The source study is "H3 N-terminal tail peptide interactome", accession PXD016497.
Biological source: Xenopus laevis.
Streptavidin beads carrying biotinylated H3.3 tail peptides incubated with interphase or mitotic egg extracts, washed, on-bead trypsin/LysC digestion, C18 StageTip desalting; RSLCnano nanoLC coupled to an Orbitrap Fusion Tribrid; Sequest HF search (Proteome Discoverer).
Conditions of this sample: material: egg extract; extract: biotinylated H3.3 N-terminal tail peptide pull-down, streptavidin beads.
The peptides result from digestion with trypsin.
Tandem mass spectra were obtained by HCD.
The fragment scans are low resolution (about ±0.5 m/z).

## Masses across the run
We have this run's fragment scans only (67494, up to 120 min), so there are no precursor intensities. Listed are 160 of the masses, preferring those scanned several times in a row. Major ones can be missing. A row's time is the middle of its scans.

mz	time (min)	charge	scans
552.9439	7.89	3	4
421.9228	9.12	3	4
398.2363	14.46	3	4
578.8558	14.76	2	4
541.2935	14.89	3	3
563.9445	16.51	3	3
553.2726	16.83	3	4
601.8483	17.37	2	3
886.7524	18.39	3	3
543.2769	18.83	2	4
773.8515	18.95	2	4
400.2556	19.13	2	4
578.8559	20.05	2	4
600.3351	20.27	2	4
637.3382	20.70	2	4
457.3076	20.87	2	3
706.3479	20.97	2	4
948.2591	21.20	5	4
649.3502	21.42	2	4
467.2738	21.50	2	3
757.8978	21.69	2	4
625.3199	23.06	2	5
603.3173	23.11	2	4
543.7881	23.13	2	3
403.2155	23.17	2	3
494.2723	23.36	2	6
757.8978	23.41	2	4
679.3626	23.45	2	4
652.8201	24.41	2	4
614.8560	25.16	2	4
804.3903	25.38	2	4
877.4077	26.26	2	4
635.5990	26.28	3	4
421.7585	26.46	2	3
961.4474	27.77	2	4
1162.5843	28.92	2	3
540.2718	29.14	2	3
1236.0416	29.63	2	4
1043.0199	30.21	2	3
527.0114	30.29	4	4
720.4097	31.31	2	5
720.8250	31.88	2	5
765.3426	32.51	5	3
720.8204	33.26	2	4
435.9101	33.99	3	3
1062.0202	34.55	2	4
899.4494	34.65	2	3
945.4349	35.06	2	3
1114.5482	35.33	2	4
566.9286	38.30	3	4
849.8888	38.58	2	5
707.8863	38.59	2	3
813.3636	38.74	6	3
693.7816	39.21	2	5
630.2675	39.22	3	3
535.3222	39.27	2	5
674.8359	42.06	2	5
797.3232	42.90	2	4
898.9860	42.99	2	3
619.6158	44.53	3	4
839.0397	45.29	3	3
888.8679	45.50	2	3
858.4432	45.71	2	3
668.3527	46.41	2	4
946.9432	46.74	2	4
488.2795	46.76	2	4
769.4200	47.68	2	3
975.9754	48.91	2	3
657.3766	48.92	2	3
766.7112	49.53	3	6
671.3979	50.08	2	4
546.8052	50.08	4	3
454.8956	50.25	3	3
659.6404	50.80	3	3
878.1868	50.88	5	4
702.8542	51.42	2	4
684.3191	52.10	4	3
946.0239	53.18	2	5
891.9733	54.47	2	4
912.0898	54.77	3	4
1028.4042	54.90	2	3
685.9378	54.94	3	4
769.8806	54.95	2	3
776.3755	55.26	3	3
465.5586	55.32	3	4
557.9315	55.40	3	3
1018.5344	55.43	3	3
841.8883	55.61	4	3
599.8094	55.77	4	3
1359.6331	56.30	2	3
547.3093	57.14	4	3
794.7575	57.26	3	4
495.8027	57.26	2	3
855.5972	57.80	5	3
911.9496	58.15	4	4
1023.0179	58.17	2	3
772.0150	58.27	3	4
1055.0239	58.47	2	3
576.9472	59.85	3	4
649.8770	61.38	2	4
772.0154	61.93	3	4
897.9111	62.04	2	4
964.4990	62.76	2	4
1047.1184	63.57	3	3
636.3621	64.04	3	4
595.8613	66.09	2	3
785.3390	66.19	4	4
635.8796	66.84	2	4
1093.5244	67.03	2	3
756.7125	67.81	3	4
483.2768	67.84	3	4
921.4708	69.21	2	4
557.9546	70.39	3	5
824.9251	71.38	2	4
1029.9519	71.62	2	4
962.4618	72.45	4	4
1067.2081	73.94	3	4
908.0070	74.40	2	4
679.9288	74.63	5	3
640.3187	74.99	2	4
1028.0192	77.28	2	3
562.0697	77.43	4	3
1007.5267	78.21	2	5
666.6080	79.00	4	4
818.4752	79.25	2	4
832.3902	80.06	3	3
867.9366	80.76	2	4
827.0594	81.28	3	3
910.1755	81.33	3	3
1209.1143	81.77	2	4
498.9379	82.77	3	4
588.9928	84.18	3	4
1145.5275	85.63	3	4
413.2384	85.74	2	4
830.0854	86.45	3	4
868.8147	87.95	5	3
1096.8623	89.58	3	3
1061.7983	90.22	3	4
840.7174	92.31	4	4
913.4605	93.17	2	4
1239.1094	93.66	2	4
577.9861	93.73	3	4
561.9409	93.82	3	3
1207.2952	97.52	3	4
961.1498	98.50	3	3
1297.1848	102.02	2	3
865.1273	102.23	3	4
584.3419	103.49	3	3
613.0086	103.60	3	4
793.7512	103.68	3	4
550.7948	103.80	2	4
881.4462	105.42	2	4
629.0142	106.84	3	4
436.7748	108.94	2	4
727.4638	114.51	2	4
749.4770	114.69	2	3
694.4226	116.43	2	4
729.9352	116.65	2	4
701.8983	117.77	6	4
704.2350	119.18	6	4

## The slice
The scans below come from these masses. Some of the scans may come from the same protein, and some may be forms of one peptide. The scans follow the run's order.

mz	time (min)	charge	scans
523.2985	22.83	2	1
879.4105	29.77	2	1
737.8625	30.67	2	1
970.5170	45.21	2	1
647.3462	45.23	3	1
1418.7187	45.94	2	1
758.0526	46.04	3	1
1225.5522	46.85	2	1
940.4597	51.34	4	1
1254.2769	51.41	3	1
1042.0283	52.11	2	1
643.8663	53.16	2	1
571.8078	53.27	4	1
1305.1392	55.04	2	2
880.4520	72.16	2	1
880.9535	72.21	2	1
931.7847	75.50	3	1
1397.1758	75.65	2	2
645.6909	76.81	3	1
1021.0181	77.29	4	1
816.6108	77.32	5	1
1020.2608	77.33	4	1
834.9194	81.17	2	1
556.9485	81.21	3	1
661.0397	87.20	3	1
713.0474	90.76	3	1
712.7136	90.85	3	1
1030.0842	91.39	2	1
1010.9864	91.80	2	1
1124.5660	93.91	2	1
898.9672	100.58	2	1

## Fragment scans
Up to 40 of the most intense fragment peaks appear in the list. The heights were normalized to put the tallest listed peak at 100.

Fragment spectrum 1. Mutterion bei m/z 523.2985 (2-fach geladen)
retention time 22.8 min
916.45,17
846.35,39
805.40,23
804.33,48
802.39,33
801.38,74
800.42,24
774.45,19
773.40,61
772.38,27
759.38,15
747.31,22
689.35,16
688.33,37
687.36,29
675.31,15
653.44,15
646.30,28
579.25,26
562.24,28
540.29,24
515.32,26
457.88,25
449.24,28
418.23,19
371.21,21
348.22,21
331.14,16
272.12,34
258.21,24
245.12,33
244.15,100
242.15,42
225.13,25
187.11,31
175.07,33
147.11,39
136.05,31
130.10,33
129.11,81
Matched peaks: 147.11 is y1+ +K | 348.22 is y3+ +NS | 449.24 is y4+ +T | 562.24 is y5+ +L | 675.31 is y6+ +I | 804.33 is y7+ +E | 242.15 is b2+ +LQ | 371.21 is b3+ +E | 129.11 is y1-H2O+ | 331.14 is y3-NH3+ | 457.88 is y8-H2O++ | 225.13 is b2-NH3+ | 579.25 is b5-H2O+ | 805.40 is y7+ M+1
Interpretation: LQEILTNSK, probability 95%

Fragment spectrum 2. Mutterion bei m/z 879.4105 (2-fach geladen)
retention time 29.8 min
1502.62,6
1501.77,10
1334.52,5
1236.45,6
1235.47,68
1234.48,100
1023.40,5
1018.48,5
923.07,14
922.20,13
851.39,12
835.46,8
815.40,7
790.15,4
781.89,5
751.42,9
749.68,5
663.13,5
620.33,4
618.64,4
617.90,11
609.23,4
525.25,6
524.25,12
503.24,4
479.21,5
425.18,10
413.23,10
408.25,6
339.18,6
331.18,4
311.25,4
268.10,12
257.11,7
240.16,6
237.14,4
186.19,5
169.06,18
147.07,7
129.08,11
Matched peaks: 1023.40 is y9+ | 1234.48 is y11+ +PN | 617.90 is y11++ | 1501.77 is y14+ +PAV | 751.42 is y14++ | 815.40 is y15++ +Q | 129.08 is b2+ +AG | 257.11 is b3+ +Q | 425.18 is b5+ +PA | 524.25 is b6+ +V | 503.24 is y9-H2O++ | 240.16 is b3-NH3+ | 408.25 is b5-NH3+ | 1235.47 is y11+ M+1 | 1502.62 is y14+ M+1
Interpretation: AGQPAVPNSSGEEEVMR, probability 90%

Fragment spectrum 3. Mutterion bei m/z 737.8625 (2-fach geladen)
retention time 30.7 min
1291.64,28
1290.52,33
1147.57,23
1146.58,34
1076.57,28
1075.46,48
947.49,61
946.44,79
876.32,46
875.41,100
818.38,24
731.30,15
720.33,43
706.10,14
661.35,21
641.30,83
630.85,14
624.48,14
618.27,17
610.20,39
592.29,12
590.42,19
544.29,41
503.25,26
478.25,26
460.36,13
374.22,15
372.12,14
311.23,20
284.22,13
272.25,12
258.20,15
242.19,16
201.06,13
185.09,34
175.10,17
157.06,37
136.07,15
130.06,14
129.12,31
Matched peaks: 175.10 is y1+ +R | 374.22 is y4+ +AAG | 503.25 is y5+ +E | 618.27 is y6+ +D | 731.30 is y7+ +L | 818.38 is y8+ +S | 875.41 is y9+ +G | 946.44 is y10+ +A | 1075.46 is y11+ +E | 1146.58 is y12+ +A | 1290.52 is y14+ +GS | 185.09 is b2+ +AL | 242.19 is b3+ +G | 311.23 is b4-H2O+ | 372.12 is a5+ | 157.06 is a2+ or y1-H2O+ | 876.32 is y9+ M+1 | 947.49 is y10+ M+1 | 1076.57 is y11+ M+1 | 1147.57 is y12+ M+1 | 1291.64 is y14+ M+1
Interpretation: ALGSAEAGSLDEAAGR, probability 99%

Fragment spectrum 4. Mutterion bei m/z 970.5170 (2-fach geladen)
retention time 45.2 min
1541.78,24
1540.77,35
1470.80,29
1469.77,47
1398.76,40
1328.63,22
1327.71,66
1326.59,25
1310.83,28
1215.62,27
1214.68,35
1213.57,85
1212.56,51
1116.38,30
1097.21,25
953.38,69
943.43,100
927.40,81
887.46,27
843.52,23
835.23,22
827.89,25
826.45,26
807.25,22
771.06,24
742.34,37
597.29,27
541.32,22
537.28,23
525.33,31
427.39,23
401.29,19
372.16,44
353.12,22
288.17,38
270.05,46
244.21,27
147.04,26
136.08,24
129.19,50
Matched peaks: 147.04 is y1+ +K | 372.16 is y3+ +PK | 887.46 is y7+ | 1212.56 is y10+ +PVE | 1326.59 is y11+ +N | 288.17 is b3+ +TSV | 401.29 is b4+ +L | 270.05 is b3-H2O+ | 525.33 is b6-H2O+ | 597.29 is b7-NH3+ | 807.25 is b9-H2O+
Interpretation: TSVLAAANPVESQWNPKK, probability 90%

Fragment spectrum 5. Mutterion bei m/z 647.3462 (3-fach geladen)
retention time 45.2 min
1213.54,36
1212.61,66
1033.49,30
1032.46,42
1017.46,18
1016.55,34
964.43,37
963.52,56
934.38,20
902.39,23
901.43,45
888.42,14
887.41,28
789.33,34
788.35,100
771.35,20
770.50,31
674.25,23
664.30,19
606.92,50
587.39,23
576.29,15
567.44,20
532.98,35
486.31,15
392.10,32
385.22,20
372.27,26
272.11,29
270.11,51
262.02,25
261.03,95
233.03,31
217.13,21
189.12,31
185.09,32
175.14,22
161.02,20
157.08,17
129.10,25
The same neutral mass as scan 4, at another charge and at about the same time. Shared peaks include that scan's y3+, y7+ and y10+.
Matched peaks: 372.27 is y3+ +PKK | 486.31 is y4+ +N | 887.41 is y7+ +SQW | 1016.55 is y8+ +E | 1212.61 is y10+ +PV | 606.92 is y10++ | 664.30 is y11++ +N | 770.50 is y14++ +AAA | 189.12 is b2+ +TS | 129.10 is y1-H2O+ | 270.11 is b3-H2O+ | 161.02 is a2+ | 888.42 is y7+ M+1 | 1017.46 is y8+ M+1 | 1213.54 is y10+ M+1
Interpretation: TSVLAAANPVESQWNPKK, probability 90%

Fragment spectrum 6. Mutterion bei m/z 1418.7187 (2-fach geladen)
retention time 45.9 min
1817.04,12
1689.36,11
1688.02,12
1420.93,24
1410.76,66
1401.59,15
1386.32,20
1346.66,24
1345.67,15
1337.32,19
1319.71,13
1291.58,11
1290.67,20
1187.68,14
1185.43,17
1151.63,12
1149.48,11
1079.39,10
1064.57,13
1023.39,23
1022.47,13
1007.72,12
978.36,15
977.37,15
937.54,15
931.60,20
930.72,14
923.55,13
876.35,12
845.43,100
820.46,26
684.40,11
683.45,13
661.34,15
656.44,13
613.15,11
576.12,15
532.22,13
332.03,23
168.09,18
Matched peaks: 332.03 is y3+ +GQK | 532.22 is y5+ +SL | 876.35 is y8+ +SEQ | 977.37 is y9+ +T | 683.45 is b6+ | 820.46 is b7+ +H | 1022.47 is b9+ +SD | 930.72 is b17++ | 1345.67 is b25++ | 1290.67 is a12+
Interpretation: VKQVDLHSDQPAAEELVTSEQSLGQK, probability 90%

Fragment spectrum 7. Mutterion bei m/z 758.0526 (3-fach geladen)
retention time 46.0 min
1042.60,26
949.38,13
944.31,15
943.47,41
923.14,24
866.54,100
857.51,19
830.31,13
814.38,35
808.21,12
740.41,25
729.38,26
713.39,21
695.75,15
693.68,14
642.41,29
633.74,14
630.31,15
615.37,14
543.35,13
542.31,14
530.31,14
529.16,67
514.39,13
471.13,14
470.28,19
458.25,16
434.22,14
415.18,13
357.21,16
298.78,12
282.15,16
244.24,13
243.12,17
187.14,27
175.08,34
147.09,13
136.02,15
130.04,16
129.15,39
Matched peaks: 175.08 is y1+ +R | 529.16 is y4+ +PQE | 642.41 is y5+ +L | 713.39 is y6+ +A | 357.21 is y6++ | 814.38 is y7+ +T | 943.47 is y8+ +E | 1042.60 is y9+ +V | 857.51 is y16++ | 630.31 is b7+ | 729.38 is b8+ +V | 415.18 is y3-NH3+ | 282.15 is b3-H2O+ | 470.28 is b5-H2O+ | 530.31 is y4+ M+1 | 944.31 is y8+ M+1
Interpretation: TPTSTAAVANSTQVETALPQER, probability 90%

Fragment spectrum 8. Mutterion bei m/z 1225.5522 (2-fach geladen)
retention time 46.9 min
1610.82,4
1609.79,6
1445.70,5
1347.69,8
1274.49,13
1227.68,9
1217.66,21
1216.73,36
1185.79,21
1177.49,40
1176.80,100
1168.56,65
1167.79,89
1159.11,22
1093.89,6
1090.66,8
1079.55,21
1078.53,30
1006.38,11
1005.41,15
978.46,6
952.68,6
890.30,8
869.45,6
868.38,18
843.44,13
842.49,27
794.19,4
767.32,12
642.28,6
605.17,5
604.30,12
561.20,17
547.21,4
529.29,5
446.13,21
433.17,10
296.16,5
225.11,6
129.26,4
Matched peaks: 446.13 is y4+ | 547.21 is y5+ +T | 604.30 is y6+ +G | 767.32 is y7+ +Y | 868.38 is y8+ +T | 1078.53 is y10+ +PL | 1445.70 is y13+ +LSS(+79.97) | 225.11 is b2+ +HS | 296.16 is b3+ +A | 433.17 is b4+ +H | 561.20 is b5+ +Q | 890.30 is b8+ +SEL | 1005.41 is b9+ +D | 842.49 is b15++ | 952.68 is b17++ +YG | 529.29 is y5-H2O+ | 1347.69 is y13-H3PO4+ | 1274.49 is b12-H3PO4+ | 1090.66 is a10+ | 1177.49 is a11+ | 1176.80 is precursor-H3PO4++ | 1216.73 is precursor-H2O++ | 605.17 is y6+ M+1 | 869.45 is y8+ M+1 | 1006.38 is b9+ M+1 | 1079.55 is y10+ M+1
Interpretation: HSAHQSELDLSS(+79.97)PLTYGTPSSR, probability 90%; else HSAHQSELDLS(+79.97)SPLTYGTPSSR, probability 10%
Positional isomers that this scan does not fully resolve.

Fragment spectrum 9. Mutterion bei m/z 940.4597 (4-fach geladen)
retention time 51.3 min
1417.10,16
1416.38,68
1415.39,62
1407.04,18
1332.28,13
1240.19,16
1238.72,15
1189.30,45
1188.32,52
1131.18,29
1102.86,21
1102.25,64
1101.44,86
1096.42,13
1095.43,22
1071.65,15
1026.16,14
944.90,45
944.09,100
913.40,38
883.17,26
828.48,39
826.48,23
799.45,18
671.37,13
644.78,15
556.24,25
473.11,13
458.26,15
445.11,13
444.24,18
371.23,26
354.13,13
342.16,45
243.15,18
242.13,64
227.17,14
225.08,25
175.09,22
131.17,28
Matched peaks: 175.09 is y1+ +R | 444.24 is y4+ +PGD | 671.37 is y6+ +VQ | 799.45 is y7+ +K | 1188.32 is y21++ | 1238.72 is y22++ +T | 826.48 is y22+++ | 1415.39 is y26++ | 944.09 is y26+++ | 1026.16 is y28+++ +DM | 1101.44 is y30+++ +PE | 242.13 is b2+ +LQ | 371.23 is b3+ +E | 458.26 is b4+ +S | 225.08 is b2-NH3+ | 354.13 is b3-NH3+ | 913.40 is b8-NH3+ or y16++
Interpretation: LQESPEDMPAGQTPHTTILYGHNDLVDKVQPGDR, probability 90%

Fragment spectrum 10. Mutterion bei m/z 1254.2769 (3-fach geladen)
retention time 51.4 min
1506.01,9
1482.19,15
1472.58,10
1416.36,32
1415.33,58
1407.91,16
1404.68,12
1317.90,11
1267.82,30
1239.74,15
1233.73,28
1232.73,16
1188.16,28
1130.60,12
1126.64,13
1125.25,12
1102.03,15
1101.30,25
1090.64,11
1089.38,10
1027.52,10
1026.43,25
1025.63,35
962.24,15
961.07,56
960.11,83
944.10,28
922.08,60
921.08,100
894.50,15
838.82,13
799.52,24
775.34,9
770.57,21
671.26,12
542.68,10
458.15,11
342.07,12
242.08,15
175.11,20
Matched peaks: 175.11 is y1+ +R | 671.26 is y6+ | 799.52 is y7+ +K | 1126.64 is y10+ +LVD | 775.34 is y14++ | 1188.16 is y21++ | 1415.33 is y26++ | 944.10 is y26+++ | 1101.30 is y30+++ | 242.08 is b2+ +LQ | 458.15 is b4+ +ES | 1125.25 is b21-H2O++ | 1130.60 is y31+++ or y20-H2O++
Interpretation: LQESPEDMPAGQTPHTTILYGHNDLVDKVQPGDR as its M+2 isotope, probability 90%

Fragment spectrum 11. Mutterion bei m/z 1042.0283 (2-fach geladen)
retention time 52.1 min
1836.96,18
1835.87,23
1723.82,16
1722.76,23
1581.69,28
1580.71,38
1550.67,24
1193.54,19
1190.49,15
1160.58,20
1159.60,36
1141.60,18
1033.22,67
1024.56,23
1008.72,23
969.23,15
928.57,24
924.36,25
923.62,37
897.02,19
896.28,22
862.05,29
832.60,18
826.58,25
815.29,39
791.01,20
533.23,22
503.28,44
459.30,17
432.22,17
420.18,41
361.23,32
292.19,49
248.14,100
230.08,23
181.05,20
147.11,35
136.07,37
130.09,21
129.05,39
Matched peaks: 147.11 is y1+ +K | 248.14 is y2+ +T | 361.23 is y3+ +I | 432.22 is y4+ +A | 503.28 is y5+ +A | 1159.60 is y11+ | 1550.67 is y14+ +FED | 832.60 is y15++ +L | 292.19 is b2+ +YQ | 420.18 is b3+ +Q | 533.23 is b4+ +L | 924.36 is b7+ +FED | 1193.54 is b9+ +LR | 1580.71 is b13+ | 791.01 is b13++ | 826.58 is b14++ +A | 1722.76 is b15+ +A | 862.05 is b15++ | 1835.87 is b16+ +I | 969.23 is b17++ +T | 129.05 is y1-H2O+ | 230.08 is y2-H2O+ | 1141.60 is y11-H2O+ | 896.28 is a7+ or y16++ | 1033.22 is precursor-H2O++ | 1160.58 is y11+ M+1 | 1581.69 is b13+ M+1 | 1723.82 is b15+ M+1 | 1836.96 is b16+ M+1
Interpretation: YQQLFEDLRGQSDAAITK, probability 99%

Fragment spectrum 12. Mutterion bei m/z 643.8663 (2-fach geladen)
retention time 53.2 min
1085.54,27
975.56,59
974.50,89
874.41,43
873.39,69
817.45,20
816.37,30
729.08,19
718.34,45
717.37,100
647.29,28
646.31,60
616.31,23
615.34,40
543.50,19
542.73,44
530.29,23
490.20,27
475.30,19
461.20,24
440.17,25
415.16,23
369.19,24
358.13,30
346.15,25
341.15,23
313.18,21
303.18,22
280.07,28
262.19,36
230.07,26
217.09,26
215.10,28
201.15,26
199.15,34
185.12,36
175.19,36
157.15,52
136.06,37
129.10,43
Matched peaks: 175.19 is y1+ +R | 490.20 is y4+ +MLA | 646.31 is y6+ +GV | 717.37 is y7+ +A | 816.37 is y8+ +V | 873.39 is y9+ +G | 974.50 is y10+ +T | 185.12 is b2+ +AL | 313.18 is b3+ +Q | 341.15 is y3-H2O+ | 1085.54 is y11-NH3+ | 157.15 is a2+ or y1-H2O+ | 647.29 is y6+ M+1 | 718.34 is y7+ M+1 | 817.45 is y8+ M+1 | 874.41 is y9+ M+1 | 975.56 is y10+ M+1
Interpretation: ALQTGVAGVMLAR, probability 99%

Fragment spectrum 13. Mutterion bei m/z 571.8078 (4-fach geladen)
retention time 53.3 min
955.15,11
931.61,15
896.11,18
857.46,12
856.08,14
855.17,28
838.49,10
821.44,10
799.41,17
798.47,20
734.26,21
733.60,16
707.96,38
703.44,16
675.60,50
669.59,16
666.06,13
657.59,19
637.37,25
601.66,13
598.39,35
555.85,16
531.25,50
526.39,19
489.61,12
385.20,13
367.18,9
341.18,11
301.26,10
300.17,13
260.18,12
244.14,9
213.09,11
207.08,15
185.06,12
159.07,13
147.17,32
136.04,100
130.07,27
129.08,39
Matched peaks: 147.17 is y1+ +K | 260.18 is y2+ +L | 601.66 is y10++ | 734.26 is y12++ +HQ | 798.47 is y13++ +E | 855.17 is y14++ +L | 955.15 is y16++ +SI | 637.37 is y16+++ | 675.60 is y17+++ +D | 707.96 is y18+++ +P | 129.08 is y1-H2O+ | 703.44 is b12-H2O++ | 136.04 is imm Y
Interpretation: YPDSILEHQIQVRPYNALK, probability 99%

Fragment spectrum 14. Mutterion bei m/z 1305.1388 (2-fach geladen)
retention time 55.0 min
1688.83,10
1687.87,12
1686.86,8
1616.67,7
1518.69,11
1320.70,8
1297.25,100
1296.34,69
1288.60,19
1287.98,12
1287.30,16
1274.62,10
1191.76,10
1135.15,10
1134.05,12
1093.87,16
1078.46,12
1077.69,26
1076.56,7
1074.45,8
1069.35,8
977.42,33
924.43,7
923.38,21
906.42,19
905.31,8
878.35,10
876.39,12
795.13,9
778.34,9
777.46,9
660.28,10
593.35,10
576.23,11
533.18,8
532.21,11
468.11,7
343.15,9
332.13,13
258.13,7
Relative to scan 6, the neutral mass is about 227.16 Da lighter. The peaks in common include that scan's y3+, y5+, y8+ and y9+. Shifted by that mass: that scan's b7+ to 593.35 (b5+ here).
Matched peaks: 332.13 is y3+ +GQK | 532.21 is y5+ +SL | 660.28 is y6+ +Q | 876.39 is y8+ +SE | 977.42 is y9+ +T | 1076.56 is y10+ +V | 1518.69 is y14+ | 1686.86 is y16+ +PA | 1077.69 is y20++ | 1134.05 is y21++ +L | 1191.76 is y22++ +D | 343.15 is b3+ +QVD | 593.35 is b5+ +LH | 923.38 is b8+ +SDQ | 258.13 is y2-NH3+ | 576.23 is b5-NH3+ | 778.34 is b7-NH3+ | 905.31 is b8-H2O+ | 906.42 is b8-NH3+ | 1074.45 is b10-NH3+ | 795.13 is b7+ or y15++ | 1296.34 is precursor-H2O++ | 924.43 is b8+ M+1
Interpretation: QVDLHSDQPAAEELVTSEQSLGQK, probability 99%

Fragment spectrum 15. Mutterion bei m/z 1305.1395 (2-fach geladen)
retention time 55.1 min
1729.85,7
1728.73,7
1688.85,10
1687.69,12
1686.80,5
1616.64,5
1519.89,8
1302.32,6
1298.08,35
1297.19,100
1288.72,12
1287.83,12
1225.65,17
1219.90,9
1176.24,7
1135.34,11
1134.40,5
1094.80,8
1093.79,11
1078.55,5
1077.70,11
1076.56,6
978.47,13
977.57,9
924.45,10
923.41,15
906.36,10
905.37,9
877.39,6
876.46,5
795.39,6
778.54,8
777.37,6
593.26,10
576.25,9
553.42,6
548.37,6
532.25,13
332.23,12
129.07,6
The same precursor as scan 14 and at about the same time. The peaks in common include scan 14's b8+, y3+, y5+, y8+, y9+, y10+, y16+ and y20++.
Matched peaks: 332.23 is y3+ +GQK | 532.25 is y5+ +SL | 876.46 is y8+ +SEQ | 977.57 is y9+ +T | 1076.56 is y10+ +V | 1686.80 is y16+ | 1077.70 is y20++ | 593.26 is b5+ | 795.39 is b7+ +SD | 923.41 is b8+ +Q | 129.07 is y1-H2O+ | 576.25 is b5-NH3+ | 777.37 is b7-H2O+ | 905.37 is b8-H2O+ | 906.36 is b8-NH3+ | 924.45 is b8+ M+1
Interpretation: QVDLHSDQPAAEELVTSEQSLGQK, probability 90%

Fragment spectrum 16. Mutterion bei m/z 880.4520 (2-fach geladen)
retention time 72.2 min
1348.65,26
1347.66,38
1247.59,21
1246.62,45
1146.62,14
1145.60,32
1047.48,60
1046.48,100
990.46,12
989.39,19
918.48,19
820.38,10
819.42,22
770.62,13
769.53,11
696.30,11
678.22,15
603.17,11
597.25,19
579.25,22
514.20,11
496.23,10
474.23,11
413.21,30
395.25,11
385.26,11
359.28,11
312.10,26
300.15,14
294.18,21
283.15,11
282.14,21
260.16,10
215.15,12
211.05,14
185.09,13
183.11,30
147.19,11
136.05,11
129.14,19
Matched peaks: 147.19 is y1+ +K | 260.16 is y2+ +I | 359.28 is y3+ +V | 474.23 is y4+ +D | 819.42 is y7+ +TDE | 918.48 is y8+ +V | 989.39 is y9+ +A | 1046.48 is y10+ +G | 1145.60 is y11+ +V | 1246.62 is y12+ +T | 1347.66 is y13+ +T | 300.15 is b3+ +DSP | 413.21 is b4+ +I | 514.20 is b5+ +T | 129.14 is y1-H2O+ | 770.62 is y15-H2O++ | 185.09 is b2-H2O+ | 282.14 is b3-H2O+ | 395.25 is b4-H2O+ | 496.23 is b5-H2O+ | 597.25 is b6-H2O+ | 696.30 is b7-H2O+ | 385.26 is a4+ | 820.38 is y7+ M+1 | 990.46 is y9+ M+1 | 1047.48 is y10+ M+1 | 1146.62 is y11+ M+1 | 1247.59 is y12+ M+1 | 1348.65 is y13+ M+1
Interpretation: DSPITTVGAVTDEDVIK, probability 99%

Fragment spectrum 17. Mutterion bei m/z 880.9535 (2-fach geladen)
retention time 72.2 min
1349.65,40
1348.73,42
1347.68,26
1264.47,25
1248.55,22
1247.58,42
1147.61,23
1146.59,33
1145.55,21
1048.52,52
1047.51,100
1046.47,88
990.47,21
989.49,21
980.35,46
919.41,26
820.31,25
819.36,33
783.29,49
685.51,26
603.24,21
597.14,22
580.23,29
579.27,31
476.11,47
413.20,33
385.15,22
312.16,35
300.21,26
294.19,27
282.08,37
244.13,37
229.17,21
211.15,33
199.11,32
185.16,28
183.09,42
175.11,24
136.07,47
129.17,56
Matched peaks: 603.24 is y5+ | 819.36 is y7+ +TD | 989.49 is y9+ +AV | 1046.47 is y10+ +G | 1145.55 is y11+ +V | 1347.68 is y13+ +TT | 300.21 is b3+ +DSP | 413.20 is b4+ +I | 129.17 is y1-H2O+ | 185.16 is b2-H2O+ | 282.08 is b3-H2O+ | 597.14 is b6-H2O+ | 175.11 is a2+ | 385.15 is a4+
Interpretation: DSPITTVGAVTDEDVIK as its M+1 isotope, probability 90%

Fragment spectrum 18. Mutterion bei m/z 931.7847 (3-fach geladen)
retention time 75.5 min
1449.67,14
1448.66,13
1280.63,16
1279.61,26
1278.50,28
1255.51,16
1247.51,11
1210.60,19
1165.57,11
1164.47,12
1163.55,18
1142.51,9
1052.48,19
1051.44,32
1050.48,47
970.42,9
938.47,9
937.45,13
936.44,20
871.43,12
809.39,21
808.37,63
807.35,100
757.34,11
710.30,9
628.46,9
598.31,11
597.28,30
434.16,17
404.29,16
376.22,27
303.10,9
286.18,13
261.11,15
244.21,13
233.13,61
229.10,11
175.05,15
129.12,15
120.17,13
Matched peaks: 175.05 is y1+ +R | 303.10 is y2+ +Q | 434.16 is y3+ +M | 597.28 is y4+ +Y | 710.30 is y5+ +I | 807.35 is y6+ +P | 404.29 is y6++ | 936.44 is y7+ +E | 1050.48 is y8+ +N | 1163.55 is y9+ +L | 1278.50 is y10+ +D | 1448.66 is y12+ +GL | 261.11 is b2+ +FI | 376.22 is b3+ +D | 286.18 is y2-NH3+ | 871.43 is b8-NH3+ | 233.13 is a2+ | 598.31 is y4+ M+1 | 808.37 is y6+ M+1 | 937.45 is y7+ M+1 | 1051.44 is y8+ M+1 | 1164.47 is y9+ M+1 | 1279.61 is y10+ M+1 | 1449.67 is y12+ M+1
Interpretation: FIDPSAKEEDNVGLDLNEPIYMQR, probability 99%

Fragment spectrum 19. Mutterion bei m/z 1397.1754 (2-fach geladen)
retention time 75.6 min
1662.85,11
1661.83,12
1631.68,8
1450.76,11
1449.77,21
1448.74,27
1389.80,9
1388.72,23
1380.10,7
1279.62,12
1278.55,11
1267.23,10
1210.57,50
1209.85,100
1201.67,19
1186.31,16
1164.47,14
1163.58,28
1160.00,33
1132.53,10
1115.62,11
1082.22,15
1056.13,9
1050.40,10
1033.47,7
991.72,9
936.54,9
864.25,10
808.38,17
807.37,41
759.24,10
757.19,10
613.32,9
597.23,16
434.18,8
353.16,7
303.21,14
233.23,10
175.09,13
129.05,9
Same neutral mass as scan 18, at another charge and at about the same time. Shared peaks include scan 18's y3+, y4+, y6+, y7+, y8+, y9+, y10+ and y12+.
Matched peaks: 175.09 is y1+ +R | 303.21 is y2+ +Q | 434.18 is y3+ +M | 597.23 is y4+ +Y | 807.37 is y6+ +PI | 936.54 is y7+ +E | 1050.40 is y8+ +N | 1163.58 is y9+ +L | 1278.55 is y10+ +D | 1448.74 is y12+ +GL | 1661.83 is y14+ +NV | 1082.22 is y18++ | 1209.85 is y21++ +PSA | 1267.23 is y22++ +D | 759.24 is b7+ | 1132.53 is b10+ +EED | 1033.47 is y8-NH3+ | 613.32 is b6-H2O+ | 233.23 is a2+ | 808.38 is y6+ M+1 | 1164.47 is y9+ M+1 | 1449.77 is y12+ M+1 | 1662.85 is y14+ M+1
Interpretation: FIDPSAKEEDNVGLDLNEPIYMQR, probability 99%

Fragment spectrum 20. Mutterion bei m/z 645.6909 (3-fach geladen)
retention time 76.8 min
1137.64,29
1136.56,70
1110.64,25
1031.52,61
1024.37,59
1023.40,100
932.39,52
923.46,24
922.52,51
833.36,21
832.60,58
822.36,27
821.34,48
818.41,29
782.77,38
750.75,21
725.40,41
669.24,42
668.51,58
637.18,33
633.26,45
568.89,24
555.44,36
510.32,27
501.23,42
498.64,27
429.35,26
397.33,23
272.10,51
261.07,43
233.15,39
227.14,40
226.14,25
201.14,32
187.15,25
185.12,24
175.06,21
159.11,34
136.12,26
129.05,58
Matched peaks: 633.26 is y6+ | 821.34 is y8+ +GM | 922.52 is y9+ +T | 1023.40 is y10+ +T | 1136.56 is y11+ +L | 568.89 is y11++ | 669.24 is y13++ +SI | 725.40 is y14++ +I | 782.77 is y15++ +D | 832.60 is y16++ +V | 555.44 is y16+++ | 159.11 is b2+ +TG | 272.10 is b3+ +I | 129.05 is y1-H2O+ | 498.64 is b10-H2O++ or b10-NH3++ | 822.36 is y8+ M+1 | 923.46 is y9+ M+1 | 1024.37 is y10+ M+1 | 1137.64 is y11+ M+1
Interpretation: TGIVDISILTTGMSATARK, probability 99%

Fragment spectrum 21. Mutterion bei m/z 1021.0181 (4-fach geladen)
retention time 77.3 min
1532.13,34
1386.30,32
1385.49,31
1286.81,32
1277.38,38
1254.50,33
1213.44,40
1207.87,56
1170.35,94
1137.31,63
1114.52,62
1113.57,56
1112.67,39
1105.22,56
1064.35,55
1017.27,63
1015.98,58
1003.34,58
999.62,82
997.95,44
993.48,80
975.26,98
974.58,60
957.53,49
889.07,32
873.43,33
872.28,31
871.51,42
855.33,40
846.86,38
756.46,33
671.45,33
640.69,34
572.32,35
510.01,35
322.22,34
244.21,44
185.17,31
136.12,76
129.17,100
Matched peaks: 756.46 is y6+ | 871.51 is y7+ +D | 999.62 is y8+ +K | 1112.67 is y9+ +L | 1277.38 is y21++ | 1385.49 is y23++ +SE | 185.17 is b2+ +LA | 322.22 is b3+ +H | 572.32 is b5+ +HL | 671.45 is b6+ +V | 510.01 is b9++ +ALY | 957.53 is b16++ | 1015.98 is precursor-H2O++++ | 136.12 is imm Y
Interpretation: LAHHLVALYYQSEEQMKEEHLDMAVLKDYIAYAR as its M+3 isotope, probability 90%

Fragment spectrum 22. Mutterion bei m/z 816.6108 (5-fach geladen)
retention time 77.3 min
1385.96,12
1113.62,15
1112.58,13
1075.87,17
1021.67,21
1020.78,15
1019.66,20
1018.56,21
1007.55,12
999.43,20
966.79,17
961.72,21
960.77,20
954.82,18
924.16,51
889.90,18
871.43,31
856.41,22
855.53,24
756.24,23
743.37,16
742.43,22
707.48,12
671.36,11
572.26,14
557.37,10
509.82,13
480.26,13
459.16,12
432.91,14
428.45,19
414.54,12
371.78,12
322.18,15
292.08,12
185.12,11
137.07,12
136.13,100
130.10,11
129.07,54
Matched peaks: 480.26 is y4+ | 756.24 is y6+ +YI | 871.43 is y7+ +D | 999.43 is y8+ +K | 1112.58 is y9+ +L | 707.48 is y12++ +MAV | 889.90 is y15++ +HLD | 924.16 is y23+++ | 966.79 is y24+++ +Q | 185.12 is b2+ +LA | 322.18 is b3+ +H | 459.16 is b4+ +H | 572.26 is b5+ +L | 671.36 is b6+ +V | 742.43 is b7+ +A | 371.78 is b7++ | 855.53 is b8+ +L | 428.45 is b8++ | 1018.56 is b9+ +Y | 509.82 is b9++ | 1021.67 is b17++ | 136.13 is imm Y
Interpretation: LAHHLVALYYQSEEQMKEEHLDMAVLKDYIAYAR as its M+1 isotope, probability 98%

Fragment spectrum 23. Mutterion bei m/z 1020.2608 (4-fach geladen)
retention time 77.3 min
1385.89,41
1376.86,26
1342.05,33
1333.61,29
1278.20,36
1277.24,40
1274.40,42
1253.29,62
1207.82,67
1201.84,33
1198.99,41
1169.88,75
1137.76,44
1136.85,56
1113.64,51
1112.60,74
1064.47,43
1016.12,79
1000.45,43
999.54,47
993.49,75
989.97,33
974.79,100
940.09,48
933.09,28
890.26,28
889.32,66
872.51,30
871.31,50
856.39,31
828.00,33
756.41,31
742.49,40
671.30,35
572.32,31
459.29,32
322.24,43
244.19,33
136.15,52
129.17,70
Matched peaks: 756.41 is y6+ | 871.31 is y7+ +D | 999.54 is y8+ +K | 1112.60 is y9+ +L | 1277.24 is y21++ | 1342.05 is y22++ +E | 1136.85 is y28+++ | 1169.88 is y29+++ +V | 1253.29 is y31+++ +HL | 322.24 is b3+ +LAH | 459.29 is b4+ +H | 572.32 is b5+ +L | 671.30 is b6+ +V | 742.49 is b7+ +A | 828.00 is b14++ | 1333.61 is b22++ | 933.09 is b23+++ +M | 1376.86 is y23-NH3++ | 1016.12 is precursor-H2O++++ | 136.15 is imm Y | 872.51 is y7+ M+1 | 1113.64 is y9+ M+1
Interpretation: LAHHLVALYYQSEEQMKEEHLDMAVLKDYIAYAR, probability 90%

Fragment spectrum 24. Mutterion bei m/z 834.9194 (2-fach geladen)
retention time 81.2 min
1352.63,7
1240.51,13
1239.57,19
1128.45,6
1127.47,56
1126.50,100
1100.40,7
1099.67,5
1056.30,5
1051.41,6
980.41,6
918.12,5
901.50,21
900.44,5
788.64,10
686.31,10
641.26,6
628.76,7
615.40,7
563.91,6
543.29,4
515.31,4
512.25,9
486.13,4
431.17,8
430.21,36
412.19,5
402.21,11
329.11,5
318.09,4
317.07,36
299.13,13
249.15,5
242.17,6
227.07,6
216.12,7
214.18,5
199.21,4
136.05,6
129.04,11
Matched peaks: 512.25 is y4+ | 641.26 is y5+ +E | 1126.50 is y9+ | 563.91 is y9++ | 1239.57 is y10+ +I | 1352.63 is y11+ +I | 317.07 is b3+ +TSQ | 430.21 is b4+ +I | 543.29 is b5+ +I | 129.04 is y1-H2O+ | 299.13 is b3-H2O+ | 412.19 is b4-H2O+ | 402.21 is a4+ | 431.17 is b4+ M+1 | 1127.47 is y9+ M+1 | 1240.51 is y10+ M+1
Interpretation: TSQIIPEMQEAFFK, probability 99%

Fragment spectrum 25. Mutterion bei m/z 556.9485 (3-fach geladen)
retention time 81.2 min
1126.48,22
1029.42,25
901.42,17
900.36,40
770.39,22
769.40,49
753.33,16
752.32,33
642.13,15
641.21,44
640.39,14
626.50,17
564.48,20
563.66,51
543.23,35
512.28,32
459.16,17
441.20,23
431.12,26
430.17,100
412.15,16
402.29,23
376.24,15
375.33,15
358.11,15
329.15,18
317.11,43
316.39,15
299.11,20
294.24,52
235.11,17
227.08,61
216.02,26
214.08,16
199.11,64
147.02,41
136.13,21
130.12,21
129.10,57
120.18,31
The same neutral mass as scan 24, in a different charge state and at about the same time. Shared peaks include scan 24's b3+, b4+, b5+, y4+, y5+, y9+ and y9++.
Matched peaks: 147.02 is y1+ +K | 294.24 is y2+ +F | 441.20 is y3+ +F | 512.28 is y4+ +A | 641.21 is y5+ +E | 1029.42 is y8+ +EMQ | 1126.48 is y9+ +P | 563.66 is y9++ | 317.11 is b3+ +TSQ | 430.17 is b4+ +I | 543.23 is b5+ +I | 640.39 is b6+ +P | 129.10 is y1-H2O+ | 299.11 is b3-H2O+ | 412.15 is b4-H2O+ | 769.40 is y6+ or b7+ | 900.36 is y7+ or b8+ | 120.18 is imm F | 431.12 is b4+ M+1 | 642.13 is y5+ M+1
Interpretation: TSQIIPEMQEAFFK, probability 99%

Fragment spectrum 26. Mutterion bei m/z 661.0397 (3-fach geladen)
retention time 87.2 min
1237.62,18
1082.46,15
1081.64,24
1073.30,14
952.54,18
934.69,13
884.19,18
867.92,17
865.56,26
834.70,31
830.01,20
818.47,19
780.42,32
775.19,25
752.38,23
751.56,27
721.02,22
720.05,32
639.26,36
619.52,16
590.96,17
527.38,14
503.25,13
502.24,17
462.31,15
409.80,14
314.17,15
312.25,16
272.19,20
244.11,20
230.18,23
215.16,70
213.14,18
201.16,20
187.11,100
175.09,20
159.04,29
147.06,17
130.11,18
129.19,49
Matched peaks: 175.09 is y1+ +R | 201.16 is y3++ +IL | 502.24 is y4+ +T | 639.26 is y5+ +H | 865.56 is y7+ +LI | 952.54 is y8+ +S | 1081.64 is y9+ +E | 590.96 is y10++ +V | 1237.62 is y11+ +G | 619.52 is y11++ | 720.05 is y13++ +SN | 834.70 is y15++ +TQ | 884.19 is y16++ +V | 215.16 is b2+ +TL | 314.17 is b3+ +V | 272.19 is b5++ +TQ | 934.69 is y8-H2O+ | 187.11 is a2+ | 1082.46 is y9+ M+1
Interpretation: TLVTQSNGVESLIHTILR, probability 99%

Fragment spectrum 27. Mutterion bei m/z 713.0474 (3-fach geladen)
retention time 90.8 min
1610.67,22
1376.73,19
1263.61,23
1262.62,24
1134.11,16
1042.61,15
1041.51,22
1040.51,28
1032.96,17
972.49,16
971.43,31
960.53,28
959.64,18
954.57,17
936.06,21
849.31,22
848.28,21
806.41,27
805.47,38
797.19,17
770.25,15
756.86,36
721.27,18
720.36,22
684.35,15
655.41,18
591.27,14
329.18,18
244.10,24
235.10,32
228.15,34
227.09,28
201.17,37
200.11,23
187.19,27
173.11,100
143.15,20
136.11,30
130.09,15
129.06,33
Matched peaks: 591.27 is y4+ | 720.36 is y5+ +E | 848.28 is y6+ +Q | 1262.62 is y10+ | 756.86 is y12++ +HI | 805.47 is y13++ +P | 201.17 is b2+ +TV | 329.18 is b3+ +Q | 959.64 is y16-H2O++ | 173.11 is a2+ | 1263.61 is y10+ M+1
Interpretation: TVQVVPHITEAIQEWVMR as its M+1 isotope, probability 99%

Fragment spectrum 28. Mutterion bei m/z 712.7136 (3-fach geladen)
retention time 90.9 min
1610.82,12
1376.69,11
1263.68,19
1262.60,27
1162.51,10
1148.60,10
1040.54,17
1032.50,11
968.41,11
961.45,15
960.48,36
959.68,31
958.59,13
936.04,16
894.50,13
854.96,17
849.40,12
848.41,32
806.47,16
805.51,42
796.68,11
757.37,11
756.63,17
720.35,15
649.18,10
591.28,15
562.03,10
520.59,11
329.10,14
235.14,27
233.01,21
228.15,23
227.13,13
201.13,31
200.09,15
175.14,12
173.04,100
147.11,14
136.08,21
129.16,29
Matched peaks: 175.14 is y1+ +R | 591.28 is y4+ +WVM | 720.35 is y5+ +E | 848.41 is y6+ +Q | 961.45 is y7+ +I | 1032.50 is y8+ +A | 1262.60 is y10+ +TE | 756.63 is y12++ +HI | 805.51 is y13++ +P | 854.96 is y14++ +V | 968.41 is y16++ +QV | 201.13 is b2+ +TV | 329.10 is b3+ +Q | 959.68 is y16-H2O++ | 173.04 is a2+ | 849.40 is y6+ M+1 | 1263.68 is y10+ M+1
Interpretation: TVQVVPHITEAIQEWVMR, probability 99%

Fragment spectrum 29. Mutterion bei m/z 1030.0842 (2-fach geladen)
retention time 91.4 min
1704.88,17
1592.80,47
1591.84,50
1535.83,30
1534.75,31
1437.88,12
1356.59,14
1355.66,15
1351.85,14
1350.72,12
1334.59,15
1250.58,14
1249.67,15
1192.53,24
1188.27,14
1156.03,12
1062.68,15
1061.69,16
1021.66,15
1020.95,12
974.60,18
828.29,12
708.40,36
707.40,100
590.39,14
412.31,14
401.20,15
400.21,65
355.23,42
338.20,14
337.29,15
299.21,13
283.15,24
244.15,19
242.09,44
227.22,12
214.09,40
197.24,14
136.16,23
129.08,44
Matched peaks: 400.21 is y4+ | 707.40 is y7+ +PPL | 974.60 is y10+ +GPL | 1061.69 is y11+ +S | 1192.53 is y12+ +M | 1249.67 is y13+ +G | 1350.72 is y14+ +T | 1437.88 is y15+ +S | 1534.75 is y16+ +P | 1591.84 is y17+ +G | 1704.88 is y18+ +L | 242.09 is b2+ +QI | 355.23 is b3+ +L | 337.29 is b3-H2O+ | 1334.59 is b14-H2O+ | 214.09 is a2+ | 1020.95 is precursor-H2O++ | 401.20 is y4+ M+1 | 708.40 is y7+ M+1 | 1250.58 is y13+ M+1 | 1535.83 is y16+ M+1 | 1592.80 is y17+ M+1
Interpretation: QILLGPSTGMSGPLPPLPGKV, probability 99%

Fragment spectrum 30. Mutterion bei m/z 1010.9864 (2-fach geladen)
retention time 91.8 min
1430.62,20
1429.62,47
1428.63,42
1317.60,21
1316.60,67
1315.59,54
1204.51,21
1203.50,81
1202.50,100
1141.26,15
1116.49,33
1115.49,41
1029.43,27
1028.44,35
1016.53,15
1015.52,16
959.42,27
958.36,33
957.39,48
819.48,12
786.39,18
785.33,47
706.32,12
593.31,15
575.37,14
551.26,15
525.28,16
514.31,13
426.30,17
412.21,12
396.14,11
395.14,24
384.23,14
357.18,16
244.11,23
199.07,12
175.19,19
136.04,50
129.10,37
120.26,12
Matched peaks: 175.19 is y1+ +R | 551.26 is y4+ +TQF | 785.33 is y6+ +SF | 957.39 is y8+ +GD | 1028.44 is y9+ +A | 1115.49 is y10+ +S | 1202.50 is y11+ +S | 1315.59 is y12+ +L | 1428.63 is y13+ +L | 129.10 is b2+ +GA | 244.11 is b3+ +D | 593.31 is b6+ +YSV | 706.32 is b7+ +L | 819.48 is b8+ +L | 136.04 is imm Y | 786.39 is y6+ M+1 | 958.36 is y8+ M+1 | 1029.43 is y9+ M+1 | 1116.49 is y10+ M+1 | 1203.50 is y11+ M+1
Interpretation: GADYSVLLSSAGDSFTQFR, probability 99%

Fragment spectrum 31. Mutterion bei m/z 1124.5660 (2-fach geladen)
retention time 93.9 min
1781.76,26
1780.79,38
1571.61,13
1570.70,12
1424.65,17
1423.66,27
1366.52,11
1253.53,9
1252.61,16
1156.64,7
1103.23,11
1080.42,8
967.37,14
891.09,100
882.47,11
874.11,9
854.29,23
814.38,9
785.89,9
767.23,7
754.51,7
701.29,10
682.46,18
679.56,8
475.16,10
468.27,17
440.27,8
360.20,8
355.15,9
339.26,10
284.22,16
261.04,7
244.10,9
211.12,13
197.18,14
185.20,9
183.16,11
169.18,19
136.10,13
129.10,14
Matched peaks: 360.20 is y3+ +ANR | 475.16 is y4+ +D | 767.23 is y6+ +YE | 854.29 is y7+ +S | 967.37 is y8+ +I | 1080.42 is y9+ +I | 1252.61 is y11+ +GD | 1366.52 is y12+ +N | 1423.66 is y13+ +G | 1570.70 is y14+ +F | 785.89 is y14++ | 1780.79 is y16+ +PL | 891.09 is y16++ | 185.20 is b2+ +IA | 468.27 is b5+ +SPV | 882.47 is b9+ | 244.10 is a3+ | 440.27 is a5+ | 136.10 is imm Y | 1253.53 is y11+ M+1 | 1424.65 is y13+ M+1 | 1571.61 is y14+ M+1 | 1781.76 is y16+ M+1
Interpretation: IASPVPLFGNGDIISYEDANR, probability 99%

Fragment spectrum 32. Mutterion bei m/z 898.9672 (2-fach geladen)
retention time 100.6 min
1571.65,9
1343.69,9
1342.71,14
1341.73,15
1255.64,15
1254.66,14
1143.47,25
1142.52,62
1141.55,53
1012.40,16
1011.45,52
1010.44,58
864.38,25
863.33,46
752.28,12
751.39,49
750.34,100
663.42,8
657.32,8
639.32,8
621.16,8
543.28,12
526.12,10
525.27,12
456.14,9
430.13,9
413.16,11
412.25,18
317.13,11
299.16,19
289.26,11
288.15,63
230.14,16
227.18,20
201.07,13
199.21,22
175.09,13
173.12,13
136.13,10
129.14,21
Matched peaks: 175.09 is y1+ +R | 288.15 is y2+ +I | 750.34 is y6+ | 863.33 is y7+ +L | 1010.44 is y8+ +F | 1141.55 is y9+ +M | 1254.66 is y10+ +L | 1341.73 is y11+ +S | 227.18 is b2+ +LL | 456.14 is b4+ +ND | 543.28 is b5+ +S | 525.27 is b5-H2O+ | 639.32 is b6-NH3+ | 199.21 is a2+ | 136.13 is imm Y | 751.39 is y6+ M+1 | 864.38 is y7+ M+1 | 1342.71 is y11+ M+1
Interpretation: LLNDSLMFLPSYDIR, probability 99%

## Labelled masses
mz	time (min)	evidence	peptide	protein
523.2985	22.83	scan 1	LQEILTNSK	gripap1.S
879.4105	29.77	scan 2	AGQPAVPNSSGEEEVMR	gripap1.S
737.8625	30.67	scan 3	ALGSAEAGSLDEAAGR	tbcc.L
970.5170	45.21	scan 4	TSVLAAANPVESQWNPKK	mcm4-b (or a close relative)
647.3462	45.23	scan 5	TSVLAAANPVESQWNPKK	mcm4-b (or a close relative)
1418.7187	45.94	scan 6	VKQVDLHSDQPAAEELVTSEQSLGQK	mcm4-b (or a close relative)
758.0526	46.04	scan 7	TPTSTAAVANSTQVETALPQER	aven.L
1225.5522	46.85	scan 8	HSAHQSELDLSS(+79.97)PLTYGTPSSR (site uncertain)	mcm4-b (or a close relative)
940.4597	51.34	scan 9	LQESPEDMPAGQTPHTTILYGHNDLVDKVQPGDR	mcm4-b
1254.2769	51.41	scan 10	LQESPEDMPAGQTPHTTILYGHNDLVDKVQPGDR as its M+2 isotope	mcm4-b
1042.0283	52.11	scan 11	YQQLFEDLRGQSDAAITK	mcm4-b (or a close relative)
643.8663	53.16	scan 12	ALQTGVAGVMLAR	dus3l
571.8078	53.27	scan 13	YPDSILEHQIQVRPYNALK	mcm4-b (or a close relative)
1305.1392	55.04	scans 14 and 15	QVDLHSDQPAAEELVTSEQSLGQK	mcm4-b (or a close relative)
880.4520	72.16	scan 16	DSPITTVGAVTDEDVIK	dus3l
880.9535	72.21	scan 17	DSPITTVGAVTDEDVIK as its M+1 isotope	dus3l
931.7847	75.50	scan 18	FIDPSAKEEDNVGLDLNEPIYMQR	mcm4-b
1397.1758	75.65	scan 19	FIDPSAKEEDNVGLDLNEPIYMQR	mcm4-b
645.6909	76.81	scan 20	TGIVDISILTTGMSATARK	mcm4-b (or a close relative)
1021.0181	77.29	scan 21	LAHHLVALYYQSEEQMKEEHLDMAVLKDYIAYAR as its M+3 isotope	mcm4-b
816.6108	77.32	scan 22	LAHHLVALYYQSEEQMKEEHLDMAVLKDYIAYAR as its M+1 isotope	mcm4-b
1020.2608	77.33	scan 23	LAHHLVALYYQSEEQMKEEHLDMAVLKDYIAYAR	mcm4-b
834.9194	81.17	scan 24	TSQIIPEMQEAFFK	mcm4-b
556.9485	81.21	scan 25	TSQIIPEMQEAFFK	mcm4-b
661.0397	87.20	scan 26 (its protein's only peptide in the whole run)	TLVTQSNGVESLIHTILR	jup (rests on one peptide)
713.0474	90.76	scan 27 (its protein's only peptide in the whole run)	TVQVVPHITEAIQEWVMR as its M+1 isotope	ctps1-b (rests on one peptide)
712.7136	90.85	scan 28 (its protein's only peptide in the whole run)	TVQVVPHITEAIQEWVMR	ctps1-b (rests on one peptide)
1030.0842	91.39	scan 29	QILLGPSTGMSGPLPPLPGKV	Mitochondrial import receptor subunit TOM22 homolog (A0A974D4I4)
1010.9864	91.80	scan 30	GADYSVLLSSAGDSFTQFR	aven.L
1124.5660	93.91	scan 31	IASPVPLFGNGDIISYEDANR	dus3l
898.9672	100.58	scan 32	LLNDSLMFLPSYDIR	tbcc.L

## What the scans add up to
- Scans 1 and 2: 2 peptides of GRIP1-associated protein 1 isoform X1 (gripap1.S, A0A8J1LPC8). These scans cover residues 157-173 and 687-695 of its 894 residues.
- Scans 3 and 32: 2 peptides of Tubulin-specific chaperone C (tbcc.L, A0A1L8G690). These scans cover residues 69-84 and 91-105 of its 327 residues.
- Scans 4, 5, 6, 8, 9, 10, 11, 13, 14, 15, 18, 19, 20, 21, 22, 23, 24 and 25: 11 peptides of DNA replication licensing factor mcm4-B (mcm4-b, P30664). These scans cover residues 77-98, 124-149, 173-196, 249-267, 292-305, 354-387, 611-628, 662-695, 778-796 and 820-837 of its 863 residues. 7 of the peptides could also come from a close relative.
- Scans 7 and 30: 2 peptides of Apoptosis, caspase activation inhibitor L homeolog (aven.L, A1L2J7). These scans cover residues 103-121 and 193-214 of its 299 residues.
- Scans 12, 16, 17 and 31: 3 peptides of tRNA-dihydrouridine(47) synthase [NAD(P)(+)]-like (dus3l, Q7ZWS1). These scans cover residues 266-282 and 478-511 of its 640 residues.